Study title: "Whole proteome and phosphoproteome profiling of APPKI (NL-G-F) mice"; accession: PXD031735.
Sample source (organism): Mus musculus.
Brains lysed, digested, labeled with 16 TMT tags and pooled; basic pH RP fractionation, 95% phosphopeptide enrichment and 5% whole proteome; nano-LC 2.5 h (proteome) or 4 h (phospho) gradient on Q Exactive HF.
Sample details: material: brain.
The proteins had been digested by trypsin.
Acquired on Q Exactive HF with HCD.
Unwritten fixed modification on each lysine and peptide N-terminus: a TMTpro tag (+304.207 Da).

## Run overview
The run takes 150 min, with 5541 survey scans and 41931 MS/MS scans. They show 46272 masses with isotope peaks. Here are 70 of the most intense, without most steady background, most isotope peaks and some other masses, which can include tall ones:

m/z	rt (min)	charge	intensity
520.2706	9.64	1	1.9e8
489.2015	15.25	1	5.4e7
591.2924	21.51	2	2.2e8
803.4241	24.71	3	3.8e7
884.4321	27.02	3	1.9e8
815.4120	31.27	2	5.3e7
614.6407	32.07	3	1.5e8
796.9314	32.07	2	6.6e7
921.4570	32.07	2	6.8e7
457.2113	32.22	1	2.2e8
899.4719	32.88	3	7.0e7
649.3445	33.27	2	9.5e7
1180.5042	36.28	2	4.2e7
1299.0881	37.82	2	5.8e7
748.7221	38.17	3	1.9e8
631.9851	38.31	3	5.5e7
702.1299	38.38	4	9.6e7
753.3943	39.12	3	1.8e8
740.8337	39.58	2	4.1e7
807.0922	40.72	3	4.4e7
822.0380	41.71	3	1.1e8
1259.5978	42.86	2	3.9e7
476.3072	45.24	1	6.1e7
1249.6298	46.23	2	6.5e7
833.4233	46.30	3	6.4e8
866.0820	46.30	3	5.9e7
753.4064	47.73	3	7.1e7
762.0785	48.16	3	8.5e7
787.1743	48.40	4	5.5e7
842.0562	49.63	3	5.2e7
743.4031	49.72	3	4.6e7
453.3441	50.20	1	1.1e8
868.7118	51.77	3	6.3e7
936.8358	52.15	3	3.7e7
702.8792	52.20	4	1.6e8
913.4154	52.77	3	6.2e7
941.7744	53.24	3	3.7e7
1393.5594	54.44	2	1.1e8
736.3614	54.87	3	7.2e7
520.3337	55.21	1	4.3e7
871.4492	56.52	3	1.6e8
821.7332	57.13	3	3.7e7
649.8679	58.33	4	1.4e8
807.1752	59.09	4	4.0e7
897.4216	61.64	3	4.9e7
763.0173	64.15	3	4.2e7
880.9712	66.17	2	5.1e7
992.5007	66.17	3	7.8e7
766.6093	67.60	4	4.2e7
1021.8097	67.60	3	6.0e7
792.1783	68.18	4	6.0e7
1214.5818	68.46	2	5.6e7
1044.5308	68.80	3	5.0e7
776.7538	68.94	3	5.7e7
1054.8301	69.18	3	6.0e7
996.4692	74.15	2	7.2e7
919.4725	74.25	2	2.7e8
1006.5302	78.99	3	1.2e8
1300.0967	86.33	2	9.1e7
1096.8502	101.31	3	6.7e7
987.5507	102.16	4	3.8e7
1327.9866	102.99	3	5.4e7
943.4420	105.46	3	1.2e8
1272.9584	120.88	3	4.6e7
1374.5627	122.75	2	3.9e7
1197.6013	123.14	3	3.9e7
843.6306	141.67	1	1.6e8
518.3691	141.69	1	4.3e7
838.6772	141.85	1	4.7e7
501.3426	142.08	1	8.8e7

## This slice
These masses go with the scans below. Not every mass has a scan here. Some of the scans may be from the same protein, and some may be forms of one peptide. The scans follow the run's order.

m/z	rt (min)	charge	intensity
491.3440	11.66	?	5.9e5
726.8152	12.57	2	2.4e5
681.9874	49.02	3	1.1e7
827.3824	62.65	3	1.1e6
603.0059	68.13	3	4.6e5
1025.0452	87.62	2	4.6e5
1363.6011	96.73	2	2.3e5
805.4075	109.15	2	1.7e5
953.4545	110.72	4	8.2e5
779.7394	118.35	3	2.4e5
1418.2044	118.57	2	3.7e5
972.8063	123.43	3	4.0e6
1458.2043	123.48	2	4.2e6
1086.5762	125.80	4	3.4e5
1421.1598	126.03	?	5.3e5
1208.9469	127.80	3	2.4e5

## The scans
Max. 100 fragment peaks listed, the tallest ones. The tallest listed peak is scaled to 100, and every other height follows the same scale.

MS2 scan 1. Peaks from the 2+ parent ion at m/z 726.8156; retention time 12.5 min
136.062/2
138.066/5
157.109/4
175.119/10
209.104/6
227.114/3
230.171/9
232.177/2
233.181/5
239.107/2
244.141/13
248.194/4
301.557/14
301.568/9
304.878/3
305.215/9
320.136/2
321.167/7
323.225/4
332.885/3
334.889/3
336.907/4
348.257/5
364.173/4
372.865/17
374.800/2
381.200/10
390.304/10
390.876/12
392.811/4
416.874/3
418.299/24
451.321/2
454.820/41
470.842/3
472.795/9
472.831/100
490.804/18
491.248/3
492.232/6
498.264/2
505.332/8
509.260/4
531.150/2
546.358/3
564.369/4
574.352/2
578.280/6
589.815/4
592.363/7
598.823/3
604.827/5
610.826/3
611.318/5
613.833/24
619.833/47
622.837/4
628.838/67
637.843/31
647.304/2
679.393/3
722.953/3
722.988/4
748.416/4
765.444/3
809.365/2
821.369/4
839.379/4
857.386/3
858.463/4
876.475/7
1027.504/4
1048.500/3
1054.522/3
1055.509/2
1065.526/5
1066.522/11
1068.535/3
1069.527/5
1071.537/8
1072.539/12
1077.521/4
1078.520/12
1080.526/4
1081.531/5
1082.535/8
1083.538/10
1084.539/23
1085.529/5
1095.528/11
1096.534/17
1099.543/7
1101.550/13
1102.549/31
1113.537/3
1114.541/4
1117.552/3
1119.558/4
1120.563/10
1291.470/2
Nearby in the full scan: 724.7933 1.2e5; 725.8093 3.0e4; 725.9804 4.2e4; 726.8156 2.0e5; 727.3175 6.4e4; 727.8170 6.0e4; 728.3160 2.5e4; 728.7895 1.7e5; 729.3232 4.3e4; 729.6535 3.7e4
Ranked matches:
1) LSSSS(ph)QHS(ph)R (0.80)
2) LSSS(ph)SQHS(ph)R (0.05)
Annotation (first sequence): 157.109 y1-H2O | 175.119 y1 | 244.141 y2-H3PO4 | 305.215 intact tag | 381.200 y3-H3PO4 | 390.304 a1 | 418.299 b1 | 505.332 b2 | 509.260 y4-H3PO4 | 564.369 a3 | 574.352 b3-H2O | 592.363 b3 | 679.393 b4 | 748.416 b5-H3PO4 | 876.475 b6-H3PO4

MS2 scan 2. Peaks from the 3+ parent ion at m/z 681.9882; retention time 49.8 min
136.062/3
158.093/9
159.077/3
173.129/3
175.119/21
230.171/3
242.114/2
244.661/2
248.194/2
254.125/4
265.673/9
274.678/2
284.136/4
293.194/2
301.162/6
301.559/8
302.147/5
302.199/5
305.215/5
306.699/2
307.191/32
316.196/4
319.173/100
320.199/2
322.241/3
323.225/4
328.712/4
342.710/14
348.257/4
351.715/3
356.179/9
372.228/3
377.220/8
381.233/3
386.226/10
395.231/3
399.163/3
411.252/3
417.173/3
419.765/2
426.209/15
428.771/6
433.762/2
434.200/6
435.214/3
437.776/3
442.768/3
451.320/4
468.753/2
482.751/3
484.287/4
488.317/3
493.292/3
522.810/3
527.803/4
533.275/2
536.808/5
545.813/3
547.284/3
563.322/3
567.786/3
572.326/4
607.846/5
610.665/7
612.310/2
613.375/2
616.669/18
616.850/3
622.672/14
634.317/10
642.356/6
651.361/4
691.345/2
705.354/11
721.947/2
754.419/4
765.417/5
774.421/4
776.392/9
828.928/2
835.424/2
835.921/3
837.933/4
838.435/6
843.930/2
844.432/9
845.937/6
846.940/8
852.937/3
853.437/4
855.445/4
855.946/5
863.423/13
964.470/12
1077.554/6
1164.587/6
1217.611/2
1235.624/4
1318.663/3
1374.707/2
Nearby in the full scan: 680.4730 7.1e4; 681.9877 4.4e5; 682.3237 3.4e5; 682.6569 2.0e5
Ranked matches:
1) S(ph)RTAS(ph)LTSAASIDGSR (0.50)
2) S(ph)RT(ph)ASLTSAASIDGSR (0.45)
Annotation (first sequence): 158.093 y1-NH3 | 159.077 SA internal | 175.119 y1 | 265.673 b2-H3PO4++ | 301.162 y3-H2O | 302.147 y3-NH3 | 305.215 intact tag | 316.196 b3-H3PO4++ | 319.173 y3 | 351.715 b4-H3PO4++ | 356.179 b3-H2O++ | 417.173 y4-NH3 | 434.200 y4 | 435.214 b5-H3PO4++ | 547.284 y5 | 634.317 y6 | 705.354 y7 | 776.392 y8 | 863.423 y9 | 964.470 y10 | 1077.554 y11 | 1217.611 y13-H3PO4 | 1318.663 y14-H3PO4

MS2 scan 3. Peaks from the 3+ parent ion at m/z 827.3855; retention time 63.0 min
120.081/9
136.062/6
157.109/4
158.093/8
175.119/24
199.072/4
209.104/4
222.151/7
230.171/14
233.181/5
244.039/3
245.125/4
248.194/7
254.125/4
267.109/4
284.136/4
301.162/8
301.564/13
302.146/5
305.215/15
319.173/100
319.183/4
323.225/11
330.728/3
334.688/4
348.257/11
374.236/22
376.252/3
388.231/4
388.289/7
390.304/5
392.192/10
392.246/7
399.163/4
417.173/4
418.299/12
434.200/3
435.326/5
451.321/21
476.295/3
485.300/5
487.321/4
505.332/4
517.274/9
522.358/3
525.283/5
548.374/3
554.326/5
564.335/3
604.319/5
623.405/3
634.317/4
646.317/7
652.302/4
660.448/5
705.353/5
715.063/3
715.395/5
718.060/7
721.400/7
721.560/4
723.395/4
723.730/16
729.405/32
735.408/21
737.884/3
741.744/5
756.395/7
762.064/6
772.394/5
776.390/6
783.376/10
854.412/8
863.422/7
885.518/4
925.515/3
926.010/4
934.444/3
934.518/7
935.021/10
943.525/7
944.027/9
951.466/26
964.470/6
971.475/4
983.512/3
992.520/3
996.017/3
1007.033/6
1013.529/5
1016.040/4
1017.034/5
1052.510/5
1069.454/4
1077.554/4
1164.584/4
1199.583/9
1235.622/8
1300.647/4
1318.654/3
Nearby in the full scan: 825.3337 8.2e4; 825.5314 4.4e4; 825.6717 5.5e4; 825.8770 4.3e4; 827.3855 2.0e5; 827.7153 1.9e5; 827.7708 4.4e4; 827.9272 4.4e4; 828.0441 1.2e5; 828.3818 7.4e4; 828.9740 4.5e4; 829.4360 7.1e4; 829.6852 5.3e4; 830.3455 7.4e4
Ranked matches:
1) LS(ph)RS(ph)RT(ph)ASLTSAASIDGSR (0.80)
2) another sequence or form (0.20)
Annotation: 157.109 y1-H2O | 158.093 y1-NH3 | 175.119 y1 | 245.125 y2-NH3 | 301.162 y3-H2O | 302.146 y3-NH3 | 305.215 intact tag | 319.173 y3 | 390.304 a1 | 417.173 y4-NH3 | 418.299 b1 | 434.200 y4 | 487.321 b2-H3PO4 | 634.317 y6 | 705.353 y7 | 723.395 b3-H2O | 737.884 y15-H3PO4++ | 776.390 y8 | 863.422 y9 | 964.470 y10 | 1077.554 y11 | 1164.584 y12 | 1235.622 y13 | 1318.654 y14-H3PO4

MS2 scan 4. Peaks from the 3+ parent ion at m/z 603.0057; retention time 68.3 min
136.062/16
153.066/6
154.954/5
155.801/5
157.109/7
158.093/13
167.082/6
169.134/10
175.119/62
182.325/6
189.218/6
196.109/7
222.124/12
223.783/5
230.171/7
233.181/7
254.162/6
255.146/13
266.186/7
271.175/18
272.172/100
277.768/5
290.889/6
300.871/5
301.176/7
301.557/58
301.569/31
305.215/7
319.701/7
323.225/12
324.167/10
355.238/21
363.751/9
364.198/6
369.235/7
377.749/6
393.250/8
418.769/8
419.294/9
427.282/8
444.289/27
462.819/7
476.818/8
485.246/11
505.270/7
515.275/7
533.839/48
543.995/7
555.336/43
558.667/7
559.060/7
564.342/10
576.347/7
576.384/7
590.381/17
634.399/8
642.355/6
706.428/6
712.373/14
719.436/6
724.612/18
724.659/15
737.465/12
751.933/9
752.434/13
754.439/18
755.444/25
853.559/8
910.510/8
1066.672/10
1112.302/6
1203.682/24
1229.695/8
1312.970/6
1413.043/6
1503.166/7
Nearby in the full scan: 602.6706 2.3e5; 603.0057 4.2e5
Ranked matches:
1) RPPVVVNLSTS(ph)PR at M+1 (0.80)
2) another sequence or form (0.20)
Annotation: 157.109 y1-H2O | 158.093 y1-NH3 | 175.119 y1 | 254.162 y2-H2O | 255.146 y2-NH3 | 271.175 b2-NH3++ | 272.172 y2 | 305.215 intact tag | 319.701 b3-NH3++ | 369.235 b4-NH3++ | 377.749 b4++ | 393.250 PPVV internal | 418.769 b5-NH3++ | 427.282 b5++ | 476.818 b6++ | 533.839 b7++ | 590.381 b8++ | 642.355 y6-H3PO4 | 737.465 b4-NH3 | 853.559 b5 | 1066.672 b7

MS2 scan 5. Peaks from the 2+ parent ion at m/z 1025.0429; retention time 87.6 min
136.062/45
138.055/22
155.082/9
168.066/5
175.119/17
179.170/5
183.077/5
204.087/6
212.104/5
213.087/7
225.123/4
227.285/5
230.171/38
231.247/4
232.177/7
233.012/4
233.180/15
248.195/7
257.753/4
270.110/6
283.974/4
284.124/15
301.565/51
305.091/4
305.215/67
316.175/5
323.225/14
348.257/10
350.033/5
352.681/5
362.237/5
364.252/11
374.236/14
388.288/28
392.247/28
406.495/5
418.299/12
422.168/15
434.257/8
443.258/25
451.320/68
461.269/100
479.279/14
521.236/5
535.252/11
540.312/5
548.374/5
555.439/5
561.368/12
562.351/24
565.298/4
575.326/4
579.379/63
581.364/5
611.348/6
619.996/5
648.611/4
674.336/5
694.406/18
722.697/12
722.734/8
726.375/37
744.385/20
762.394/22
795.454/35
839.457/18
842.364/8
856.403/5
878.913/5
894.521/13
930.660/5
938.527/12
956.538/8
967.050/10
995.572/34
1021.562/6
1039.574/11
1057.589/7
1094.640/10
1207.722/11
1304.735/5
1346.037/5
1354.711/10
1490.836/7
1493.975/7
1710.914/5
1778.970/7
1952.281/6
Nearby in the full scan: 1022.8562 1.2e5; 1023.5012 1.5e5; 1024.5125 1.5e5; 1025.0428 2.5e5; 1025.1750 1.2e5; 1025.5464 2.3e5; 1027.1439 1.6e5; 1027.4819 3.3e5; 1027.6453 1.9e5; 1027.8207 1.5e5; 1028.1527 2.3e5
Ranked matches:
1) SS(ph)PADLVTVTDQK (0.98)
Annotation: 284.124 PAD internal | 305.215 intact tag | 364.252 a1 | 392.247 b1 | 451.320 y1 | 461.269 b2-H3PO4 | 561.368 y2-H2O | 562.351 y2-NH3 | 579.379 y2 | 694.406 y3 | 744.385 b5-H3PO4 | 795.454 y4 | 842.364 b5 | 894.521 y5 | 956.538 b7-H3PO4 | 995.572 y6 | 1057.589 b8-H3PO4 | 1094.640 y7 | 1207.722 y8 | 1304.735 y9-H2O | 1490.836 y11

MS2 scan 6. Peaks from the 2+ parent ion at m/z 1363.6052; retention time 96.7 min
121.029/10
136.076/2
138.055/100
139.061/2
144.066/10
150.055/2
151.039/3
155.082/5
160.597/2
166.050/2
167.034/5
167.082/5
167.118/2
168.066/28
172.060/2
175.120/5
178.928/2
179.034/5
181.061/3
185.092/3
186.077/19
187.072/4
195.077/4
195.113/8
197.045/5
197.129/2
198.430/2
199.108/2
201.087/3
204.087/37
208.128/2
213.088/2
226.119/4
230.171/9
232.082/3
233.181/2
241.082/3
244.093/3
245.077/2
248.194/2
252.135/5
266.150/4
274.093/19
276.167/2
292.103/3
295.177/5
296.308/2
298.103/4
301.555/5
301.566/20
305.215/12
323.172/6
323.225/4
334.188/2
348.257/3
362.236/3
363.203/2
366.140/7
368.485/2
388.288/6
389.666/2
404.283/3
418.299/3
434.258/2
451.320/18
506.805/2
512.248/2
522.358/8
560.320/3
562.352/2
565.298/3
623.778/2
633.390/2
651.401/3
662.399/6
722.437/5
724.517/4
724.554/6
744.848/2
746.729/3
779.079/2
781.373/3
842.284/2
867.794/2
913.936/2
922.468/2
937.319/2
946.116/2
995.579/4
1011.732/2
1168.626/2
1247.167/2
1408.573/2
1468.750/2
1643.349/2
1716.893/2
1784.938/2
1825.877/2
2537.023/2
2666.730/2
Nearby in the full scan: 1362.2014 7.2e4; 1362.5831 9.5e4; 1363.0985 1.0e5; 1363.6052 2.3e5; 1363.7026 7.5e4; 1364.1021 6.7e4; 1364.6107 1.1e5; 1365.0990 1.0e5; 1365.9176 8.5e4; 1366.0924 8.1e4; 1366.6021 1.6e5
Ranked matches: unknown

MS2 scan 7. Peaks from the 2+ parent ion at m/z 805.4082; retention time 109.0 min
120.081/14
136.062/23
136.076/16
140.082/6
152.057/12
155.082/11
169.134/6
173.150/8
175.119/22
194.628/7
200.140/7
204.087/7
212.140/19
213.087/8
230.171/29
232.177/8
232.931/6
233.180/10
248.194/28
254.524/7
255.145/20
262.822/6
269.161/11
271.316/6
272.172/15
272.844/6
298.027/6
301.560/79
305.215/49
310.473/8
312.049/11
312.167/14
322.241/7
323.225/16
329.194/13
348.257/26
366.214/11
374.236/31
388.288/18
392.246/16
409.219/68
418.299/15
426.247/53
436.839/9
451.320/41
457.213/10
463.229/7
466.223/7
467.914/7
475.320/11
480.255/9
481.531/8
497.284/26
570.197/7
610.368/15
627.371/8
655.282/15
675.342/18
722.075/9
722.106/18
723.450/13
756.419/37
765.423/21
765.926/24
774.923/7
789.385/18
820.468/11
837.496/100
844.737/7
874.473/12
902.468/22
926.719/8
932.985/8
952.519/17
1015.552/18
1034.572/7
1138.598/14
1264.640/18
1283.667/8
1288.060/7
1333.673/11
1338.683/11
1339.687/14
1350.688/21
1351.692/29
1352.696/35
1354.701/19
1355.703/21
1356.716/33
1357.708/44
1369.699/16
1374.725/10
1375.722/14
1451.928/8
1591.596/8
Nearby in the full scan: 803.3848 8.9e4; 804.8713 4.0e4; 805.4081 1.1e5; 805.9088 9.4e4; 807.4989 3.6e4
Ranked matches:
1) S(ph)WDNILAPGPR (0.99)
Annotation: 175.119 y1 | 255.145 y2-NH3 | 272.172 y2 | 305.215 intact tag | 312.167 y3-NH3 | 329.194 y3 | 409.219 y4-NH3 | 426.247 y4 | 480.255 y5-NH3 | 497.284 y5 | 610.368 y6 | 675.342 b3-H3PO4 | 723.450 y7 | 756.419 precursor-H3PO4++ | 789.385 b4-H3PO4 | 820.468 y8-NH3 | 837.496 y8 | 902.468 b5-H3PO4 | 952.519 y9 | 1015.552 b6-H3PO4 | 1138.598 y10

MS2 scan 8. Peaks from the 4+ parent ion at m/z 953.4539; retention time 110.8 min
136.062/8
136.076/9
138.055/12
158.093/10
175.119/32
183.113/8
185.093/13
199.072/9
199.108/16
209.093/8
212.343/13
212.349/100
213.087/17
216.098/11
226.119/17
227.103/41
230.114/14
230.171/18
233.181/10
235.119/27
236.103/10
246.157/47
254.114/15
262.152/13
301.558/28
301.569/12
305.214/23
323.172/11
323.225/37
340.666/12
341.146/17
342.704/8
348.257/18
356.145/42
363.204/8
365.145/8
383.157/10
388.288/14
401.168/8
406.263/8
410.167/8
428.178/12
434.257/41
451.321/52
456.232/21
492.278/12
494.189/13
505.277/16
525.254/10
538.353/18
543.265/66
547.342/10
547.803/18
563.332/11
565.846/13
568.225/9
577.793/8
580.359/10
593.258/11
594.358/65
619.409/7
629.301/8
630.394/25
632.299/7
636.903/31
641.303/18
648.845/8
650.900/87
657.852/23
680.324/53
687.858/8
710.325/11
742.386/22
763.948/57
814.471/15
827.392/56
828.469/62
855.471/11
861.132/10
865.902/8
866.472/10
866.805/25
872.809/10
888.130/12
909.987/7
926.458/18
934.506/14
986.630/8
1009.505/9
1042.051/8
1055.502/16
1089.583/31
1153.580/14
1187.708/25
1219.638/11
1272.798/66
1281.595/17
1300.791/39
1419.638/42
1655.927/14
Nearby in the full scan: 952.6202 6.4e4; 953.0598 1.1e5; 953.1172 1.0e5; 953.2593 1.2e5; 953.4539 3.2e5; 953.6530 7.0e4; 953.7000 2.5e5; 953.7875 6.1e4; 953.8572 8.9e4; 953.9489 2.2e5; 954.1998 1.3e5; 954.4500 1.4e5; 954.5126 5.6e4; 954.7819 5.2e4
Ranked matches:
1) TRPTILGSGLPEEPDQSLS(ph)S(ph)PEEVFHSGHSR (0.75)
2) TRPTILGSGLPEEPDQS(ph)LSS(ph)PEEVFHSGHSR (0.20)
Annotation (first sequence): 158.093 y1-NH3 | 175.119 y1 | 262.152 y2 | 305.214 intact tag | 340.666 y6++ | 341.146 PDQ internal | 356.145 PEE internal | 406.263 b1 | 428.178 PDQS internal | 456.232 y4 | 525.254 y5-H2O | 543.265 y5 | 565.846 b8++ | 568.225 PEEPD internal | 594.358 b9++ | 632.299 y11-H2O++ | 641.303 y11++ | 650.900 b10++ | 680.324 y6 | 763.948 b12++ | 827.392 y7 | 828.469 b13++ | 926.458 y8 | 934.506 b15++ | 986.630 b6 | 1042.051 b17++ | 1055.502 y9 | 1089.583 b18-H2O++ | 1187.708 b9 | 1272.798 a10 | 1281.595 y11 | 1300.791 b10 | 1655.927 b13

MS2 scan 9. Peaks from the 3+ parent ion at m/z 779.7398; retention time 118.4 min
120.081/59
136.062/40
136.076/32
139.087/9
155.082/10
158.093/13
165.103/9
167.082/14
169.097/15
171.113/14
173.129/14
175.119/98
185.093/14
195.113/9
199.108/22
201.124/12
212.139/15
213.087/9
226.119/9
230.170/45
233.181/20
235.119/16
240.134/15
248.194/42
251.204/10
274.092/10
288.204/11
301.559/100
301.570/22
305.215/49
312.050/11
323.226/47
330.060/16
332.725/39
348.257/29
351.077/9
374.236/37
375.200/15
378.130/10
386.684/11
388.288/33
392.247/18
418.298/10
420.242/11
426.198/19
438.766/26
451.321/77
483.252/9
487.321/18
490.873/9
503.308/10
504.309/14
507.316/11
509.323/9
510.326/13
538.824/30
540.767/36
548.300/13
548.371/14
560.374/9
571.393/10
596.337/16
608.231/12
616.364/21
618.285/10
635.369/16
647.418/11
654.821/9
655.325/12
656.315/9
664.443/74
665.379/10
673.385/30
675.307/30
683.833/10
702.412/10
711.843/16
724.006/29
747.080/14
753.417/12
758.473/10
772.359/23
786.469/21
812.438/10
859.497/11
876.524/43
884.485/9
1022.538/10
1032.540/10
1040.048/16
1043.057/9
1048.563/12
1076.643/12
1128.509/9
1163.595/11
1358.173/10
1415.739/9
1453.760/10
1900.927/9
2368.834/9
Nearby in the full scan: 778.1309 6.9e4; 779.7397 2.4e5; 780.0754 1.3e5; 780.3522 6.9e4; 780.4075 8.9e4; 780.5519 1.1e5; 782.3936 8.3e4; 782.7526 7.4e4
Ranked matches:
1) S(ph)LEGIFDDTVPDGKR (0.99)
Annotation: 120.081 Imm-F | 158.093 y1-NH3 | 175.119 y1 | 305.215 intact tag | 332.725 y3++ | 378.130 FDD internal | 438.766 y5++ | 487.321 b2-H3PO4 | 538.824 y7++ | 596.337 y8++ | 616.364 b3-H3PO4 | 647.418 y3-NH3 | 664.443 y3 | 673.385 b4-H3PO4 | 702.412 PDGK internal | 747.080 precursor-H3PO4+++ | 786.469 b5-H3PO4 | 812.438 y12++ | 859.497 y5-NH3 | 876.524 y5 | 1048.563 b7-H3PO4 | 1076.643 y7 | 1163.595 b8-H3PO4 | 1453.760 y10

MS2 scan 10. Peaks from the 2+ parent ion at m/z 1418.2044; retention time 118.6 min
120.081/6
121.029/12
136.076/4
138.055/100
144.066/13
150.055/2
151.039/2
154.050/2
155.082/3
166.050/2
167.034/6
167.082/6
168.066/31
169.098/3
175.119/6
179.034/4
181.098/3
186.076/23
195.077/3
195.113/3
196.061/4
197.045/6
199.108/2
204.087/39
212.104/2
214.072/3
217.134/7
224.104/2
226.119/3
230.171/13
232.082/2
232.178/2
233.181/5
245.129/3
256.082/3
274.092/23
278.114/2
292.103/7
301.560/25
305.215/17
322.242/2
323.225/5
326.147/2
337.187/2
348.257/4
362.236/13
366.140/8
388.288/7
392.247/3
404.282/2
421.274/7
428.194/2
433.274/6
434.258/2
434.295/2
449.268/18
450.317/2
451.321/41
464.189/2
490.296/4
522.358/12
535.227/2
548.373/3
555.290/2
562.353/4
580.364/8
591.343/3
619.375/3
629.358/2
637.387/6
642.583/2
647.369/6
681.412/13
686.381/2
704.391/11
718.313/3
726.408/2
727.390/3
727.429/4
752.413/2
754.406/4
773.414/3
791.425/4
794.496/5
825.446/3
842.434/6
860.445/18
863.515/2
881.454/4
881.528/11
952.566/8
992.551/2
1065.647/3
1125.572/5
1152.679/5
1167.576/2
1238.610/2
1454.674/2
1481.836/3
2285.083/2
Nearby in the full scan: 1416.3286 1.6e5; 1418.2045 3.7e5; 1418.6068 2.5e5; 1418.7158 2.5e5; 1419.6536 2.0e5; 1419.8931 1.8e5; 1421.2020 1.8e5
Ranked matches:
1) GSPTGSS(ph)PNNASELSLASLTEK (0.90)
Annotation: 305.215 intact tag | 326.147 PNN internal | 362.236 b1 | 421.274 a2 | 434.295 y1-NH3 | 449.268 b2 | 451.321 y1 | 562.353 y2-H2O | 580.364 y2 | 619.375 a4 | 629.358 b4-H2O | 647.369 b4 | 681.412 y3 | 686.381 b5-H2O | 704.391 b5 | 773.414 b6-H2O | 791.425 b6 | 794.496 y4 | 825.446 y13-NH3++ | 860.445 b7-H3PO4 | 863.515 y5-H2O | 881.528 y5 | 952.566 y6 | 1065.647 y7 | 1152.679 y8 | 1481.836 y11

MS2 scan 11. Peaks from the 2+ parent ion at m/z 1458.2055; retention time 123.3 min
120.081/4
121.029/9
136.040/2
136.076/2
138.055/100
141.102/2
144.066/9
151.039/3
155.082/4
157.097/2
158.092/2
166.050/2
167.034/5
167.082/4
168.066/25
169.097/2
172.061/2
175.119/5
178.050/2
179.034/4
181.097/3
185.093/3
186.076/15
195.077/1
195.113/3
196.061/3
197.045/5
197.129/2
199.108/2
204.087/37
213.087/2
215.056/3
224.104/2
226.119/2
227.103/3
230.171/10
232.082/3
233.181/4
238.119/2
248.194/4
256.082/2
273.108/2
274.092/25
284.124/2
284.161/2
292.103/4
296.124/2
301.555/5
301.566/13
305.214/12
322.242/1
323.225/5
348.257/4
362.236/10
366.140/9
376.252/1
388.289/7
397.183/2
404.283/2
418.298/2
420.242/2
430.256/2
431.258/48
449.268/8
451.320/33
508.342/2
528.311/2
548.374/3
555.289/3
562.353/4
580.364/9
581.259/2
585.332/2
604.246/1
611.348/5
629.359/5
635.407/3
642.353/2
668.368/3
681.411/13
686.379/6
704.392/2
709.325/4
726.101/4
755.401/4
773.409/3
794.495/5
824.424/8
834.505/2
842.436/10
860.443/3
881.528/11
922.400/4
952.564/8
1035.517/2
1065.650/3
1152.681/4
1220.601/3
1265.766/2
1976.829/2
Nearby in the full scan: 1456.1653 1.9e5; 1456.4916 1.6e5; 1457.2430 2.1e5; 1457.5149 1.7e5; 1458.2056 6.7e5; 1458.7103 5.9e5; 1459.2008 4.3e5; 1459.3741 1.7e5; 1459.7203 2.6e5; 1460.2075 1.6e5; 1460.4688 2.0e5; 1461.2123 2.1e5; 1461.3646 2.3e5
Against scan 10, the neutral mass is about 80.00 Da heavier. Recurring here: that scan's y1, y2, y3, y4, y5, y6, y7 and y8.
Ranked matches:
1) GS(ph)PTGSSPNNAS(ph)ELSLASLTEK (0.55)
2) GSPTGSS(ph)PNNAS(ph)ELSLASLTEK (0.20)
3) GSPTGS(ph)SPNNAS(ph)ELSLASLTEK (0.15)
Annotation (first sequence): 305.214 intact tag | 362.236 b1 | 397.183 PNNA internal | 431.258 b2-H3PO4 | 451.320 y1 | 528.311 b3-H3PO4 | 562.353 y2-H2O | 580.364 y2 | 629.359 b4-H3PO4 | 681.411 y3 | 686.379 b5-H3PO4 | 709.325 b4-H2O | 773.409 b6-H3PO4 | 794.495 y4 | 860.443 b7-H3PO4 | 881.528 y5 | 952.564 y6 | 1065.650 y7 | 1152.681 y8 | 1265.766 y9

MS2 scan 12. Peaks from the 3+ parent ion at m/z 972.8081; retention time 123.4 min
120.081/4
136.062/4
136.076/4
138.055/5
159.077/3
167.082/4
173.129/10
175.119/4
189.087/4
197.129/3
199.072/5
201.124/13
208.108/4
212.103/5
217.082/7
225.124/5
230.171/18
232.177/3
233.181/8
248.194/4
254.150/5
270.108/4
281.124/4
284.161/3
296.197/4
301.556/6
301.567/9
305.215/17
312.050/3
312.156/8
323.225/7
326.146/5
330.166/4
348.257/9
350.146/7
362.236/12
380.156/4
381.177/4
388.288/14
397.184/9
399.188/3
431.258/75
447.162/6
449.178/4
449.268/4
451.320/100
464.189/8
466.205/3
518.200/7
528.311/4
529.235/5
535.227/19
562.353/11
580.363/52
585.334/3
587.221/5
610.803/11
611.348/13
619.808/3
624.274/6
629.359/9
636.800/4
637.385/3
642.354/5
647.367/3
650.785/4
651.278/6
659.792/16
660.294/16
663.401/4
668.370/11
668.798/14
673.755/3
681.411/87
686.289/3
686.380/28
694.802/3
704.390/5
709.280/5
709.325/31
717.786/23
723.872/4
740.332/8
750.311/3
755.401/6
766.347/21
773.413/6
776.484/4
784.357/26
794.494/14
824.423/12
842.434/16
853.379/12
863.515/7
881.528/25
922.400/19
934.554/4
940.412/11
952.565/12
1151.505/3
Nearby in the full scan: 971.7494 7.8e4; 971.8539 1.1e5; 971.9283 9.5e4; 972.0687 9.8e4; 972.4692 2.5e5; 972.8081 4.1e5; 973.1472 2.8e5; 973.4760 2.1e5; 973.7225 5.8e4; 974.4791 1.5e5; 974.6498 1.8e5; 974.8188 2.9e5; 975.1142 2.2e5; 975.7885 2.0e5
Ranked matches:
1) GS(ph)PTGSS(ph)PNNASELSLASLTEK at M+1 (0.98)
Annotation: 159.077 TG internal | 173.129 LS-CO internal | 189.087 SE-CO internal | 199.072 SE-H2O internal | 201.124 LS internal | 212.103 PN internal | 217.082 SE internal | 305.215 intact tag | 312.156 SEL-H2O internal | 326.146 PNN internal | 330.166 SEL internal | 362.236 b1 | 397.184 PNNA internal | 431.258 b2-H3PO4 | 451.320 y1 | 528.311 b3-H3PO4 | 529.235 b2 | 562.353 y2-H2O | 580.363 y2 | 629.359 b4-H3PO4 | 663.401 y3-H2O | 681.411 y3 | 686.380 b5-H3PO4 | 709.325 b4-H2O | 766.347 b5-H2O | 773.413 b6-H3PO4 | 776.484 y4-H2O | 784.357 b5 | 794.494 y4 | 853.379 b6-H2O | 863.515 y5-H2O | 881.528 y5 | 934.554 y6-H2O | 940.412 b7-H3PO4 | 952.565 y6 | 1151.505 b9-H3PO4

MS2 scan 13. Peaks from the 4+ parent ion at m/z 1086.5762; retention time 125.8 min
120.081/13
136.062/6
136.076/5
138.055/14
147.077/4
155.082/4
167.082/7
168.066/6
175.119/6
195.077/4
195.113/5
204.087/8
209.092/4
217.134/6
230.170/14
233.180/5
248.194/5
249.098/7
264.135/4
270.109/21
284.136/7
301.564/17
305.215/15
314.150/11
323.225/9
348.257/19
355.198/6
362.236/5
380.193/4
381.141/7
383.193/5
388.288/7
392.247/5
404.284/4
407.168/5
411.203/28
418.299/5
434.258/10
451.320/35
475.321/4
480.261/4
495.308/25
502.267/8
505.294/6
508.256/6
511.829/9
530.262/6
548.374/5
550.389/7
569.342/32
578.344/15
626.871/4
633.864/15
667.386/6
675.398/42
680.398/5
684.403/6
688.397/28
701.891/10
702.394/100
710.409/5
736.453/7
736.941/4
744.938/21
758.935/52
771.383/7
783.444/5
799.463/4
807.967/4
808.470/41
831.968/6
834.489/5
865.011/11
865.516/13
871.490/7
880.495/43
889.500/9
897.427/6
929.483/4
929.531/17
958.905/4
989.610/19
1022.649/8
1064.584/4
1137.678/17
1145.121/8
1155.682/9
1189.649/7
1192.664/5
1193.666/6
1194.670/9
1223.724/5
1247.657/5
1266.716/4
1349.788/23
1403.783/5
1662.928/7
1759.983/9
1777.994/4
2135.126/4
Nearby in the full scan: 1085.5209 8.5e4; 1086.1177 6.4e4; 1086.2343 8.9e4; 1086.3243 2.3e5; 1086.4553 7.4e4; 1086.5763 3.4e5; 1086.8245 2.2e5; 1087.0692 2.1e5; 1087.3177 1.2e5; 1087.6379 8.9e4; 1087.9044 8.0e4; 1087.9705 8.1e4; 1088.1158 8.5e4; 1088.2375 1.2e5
Ranked matches:
1) GIKDDEHIVLEPGDLFPPFS(ph)PPPS(ph)PRGEVK at M+1 (0.90)
Annotation: 120.081 Imm-F | 155.082 PG internal | 195.113 PP internal | 270.109 PGD internal | 305.215 intact tag | 362.236 b1 | 380.193 EHI internal | 383.193 PGDL internal | 451.320 y1 | 475.321 b2 | 495.308 y6++ | 511.829 b4++ | 530.262 PGDLF internal | 550.389 y2 | 569.342 b5++ | 578.344 y8-H3PO4++ | 626.871 y9-H3PO4++ | 633.864 b6++ | 675.398 y10-H3PO4++ | 702.394 b7++ | 736.453 y4 | 758.935 b8++ | 799.463 b9-H2O++ | 808.470 b9++ | 865.011 b10++ | 865.516 b10++ isotope | 929.483 y14-H3PO4++ | 929.531 b11++ | 989.610 y6 | 1022.649 b4 | 1137.678 b5 | 1155.682 y8-H3PO4 | 1266.716 b6 | 1349.788 y10-H3PO4 | 1403.783 b7

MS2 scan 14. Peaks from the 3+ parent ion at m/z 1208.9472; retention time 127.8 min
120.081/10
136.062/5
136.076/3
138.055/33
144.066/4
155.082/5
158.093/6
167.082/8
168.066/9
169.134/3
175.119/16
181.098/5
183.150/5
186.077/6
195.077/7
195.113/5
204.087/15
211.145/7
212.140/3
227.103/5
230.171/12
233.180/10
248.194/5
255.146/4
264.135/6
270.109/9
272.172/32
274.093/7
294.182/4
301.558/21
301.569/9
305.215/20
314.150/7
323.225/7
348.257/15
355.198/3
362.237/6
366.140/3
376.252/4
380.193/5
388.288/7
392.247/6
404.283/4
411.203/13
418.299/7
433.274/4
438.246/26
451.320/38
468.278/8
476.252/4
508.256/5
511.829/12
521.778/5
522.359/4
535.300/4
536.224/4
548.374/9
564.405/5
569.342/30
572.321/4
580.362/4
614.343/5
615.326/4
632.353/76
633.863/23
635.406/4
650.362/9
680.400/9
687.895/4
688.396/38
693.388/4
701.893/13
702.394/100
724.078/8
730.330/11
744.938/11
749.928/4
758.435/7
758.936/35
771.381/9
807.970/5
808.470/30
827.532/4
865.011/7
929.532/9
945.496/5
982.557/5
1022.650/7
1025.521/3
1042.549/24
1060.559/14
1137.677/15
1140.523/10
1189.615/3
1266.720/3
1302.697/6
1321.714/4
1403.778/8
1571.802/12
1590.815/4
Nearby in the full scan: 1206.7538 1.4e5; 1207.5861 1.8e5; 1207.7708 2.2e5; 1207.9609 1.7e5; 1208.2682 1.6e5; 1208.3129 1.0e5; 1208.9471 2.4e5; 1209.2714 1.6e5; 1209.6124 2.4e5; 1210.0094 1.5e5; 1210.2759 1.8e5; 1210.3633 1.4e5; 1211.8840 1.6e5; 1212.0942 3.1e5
Ranked matches:
1) GIKDDEHIVLEPGDLFPPFS(ph)PPPS(ph)PR (0.99)
Annotation: 120.081 Imm-F | 155.082 PG internal | 158.093 y1-NH3 | 175.119 y1 | 195.113 PP internal | 227.103 EP internal | 255.146 y2-NH3 | 270.109 PGD internal | 272.172 y2 | 305.215 intact tag | 362.237 b1 | 380.193 EHI internal | 438.246 y4-H3PO4 | 511.829 b4++ | 535.300 y5-H3PO4 | 536.224 y4 | 569.342 b5++ | 632.353 y6-H3PO4 | 633.863 b6++ | 693.388 b7-H2O++ | 702.394 b7++ | 730.330 y6 | 749.928 b8-H2O++ | 758.936 b8++ | 808.470 b9++ | 865.011 b10++ | 929.532 b11++ | 1022.650 b4 | 1137.677 b5 | 1140.523 y10-H3PO4 | 1266.720 b6 | 1403.778 b7

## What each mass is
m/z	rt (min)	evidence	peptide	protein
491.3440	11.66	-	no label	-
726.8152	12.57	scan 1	LSSSS(ph)QHS(ph)R (site uncertain)	Cacnb4
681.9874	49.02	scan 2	S(ph)RTAS(ph)LTSAASIDGSR (site uncertain)	Ndrg2
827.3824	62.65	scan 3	LS(ph)RS(ph)RT(ph)ASLTSAASIDGSR (uncertain)	Ndrg2, if the peptide is right
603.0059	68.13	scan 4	RPPVVVNLSTS(ph)PR at M+1 (uncertain)	Ajm1, if the peptide is right
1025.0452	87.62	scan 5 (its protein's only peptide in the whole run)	SS(ph)PADLVTVTDQK	Impa1 (rests on one peptide)
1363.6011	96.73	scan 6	no label	-
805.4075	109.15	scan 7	S(ph)WDNILAPGPR	Ajm1
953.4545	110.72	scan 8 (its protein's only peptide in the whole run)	TRPTILGSGLPEEPDQSLS(ph)S(ph)PEEVFHSGHSR (site uncertain)	Eeig1 (rests on one peptide)
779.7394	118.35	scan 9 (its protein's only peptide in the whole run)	S(ph)LEGIFDDTVPDGKR	Tiam1 (rests on one peptide)
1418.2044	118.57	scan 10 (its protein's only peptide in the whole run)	GSPTGSS(ph)PNNASELSLASLTEK	Specc1 (rests on one peptide)
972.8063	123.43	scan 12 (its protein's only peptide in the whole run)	GS(ph)PTGSS(ph)PNNASELSLASLTEK at M+1	Specc1 (rests on one peptide)
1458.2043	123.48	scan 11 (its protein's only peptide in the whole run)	GS(ph)PTGSSPNNAS(ph)ELSLASLTEK (site uncertain)	Specc1 (rests on one peptide)
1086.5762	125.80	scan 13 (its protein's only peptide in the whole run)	GIKDDEHIVLEPGDLFPPFS(ph)PPPS(ph)PRGEVK at M+1	Tmem94 (rests on one peptide)
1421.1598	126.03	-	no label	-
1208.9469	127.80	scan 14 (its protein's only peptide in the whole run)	GIKDDEHIVLEPGDLFPPFS(ph)PPPS(ph)PR	Tmem94 (rests on one peptide)

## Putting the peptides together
- Scans 13 and 14: 2 peptides of Transmembrane protein 94 (Tmem94, Q7TSH8). These scans cover residues 202-231 of its 1360 residues.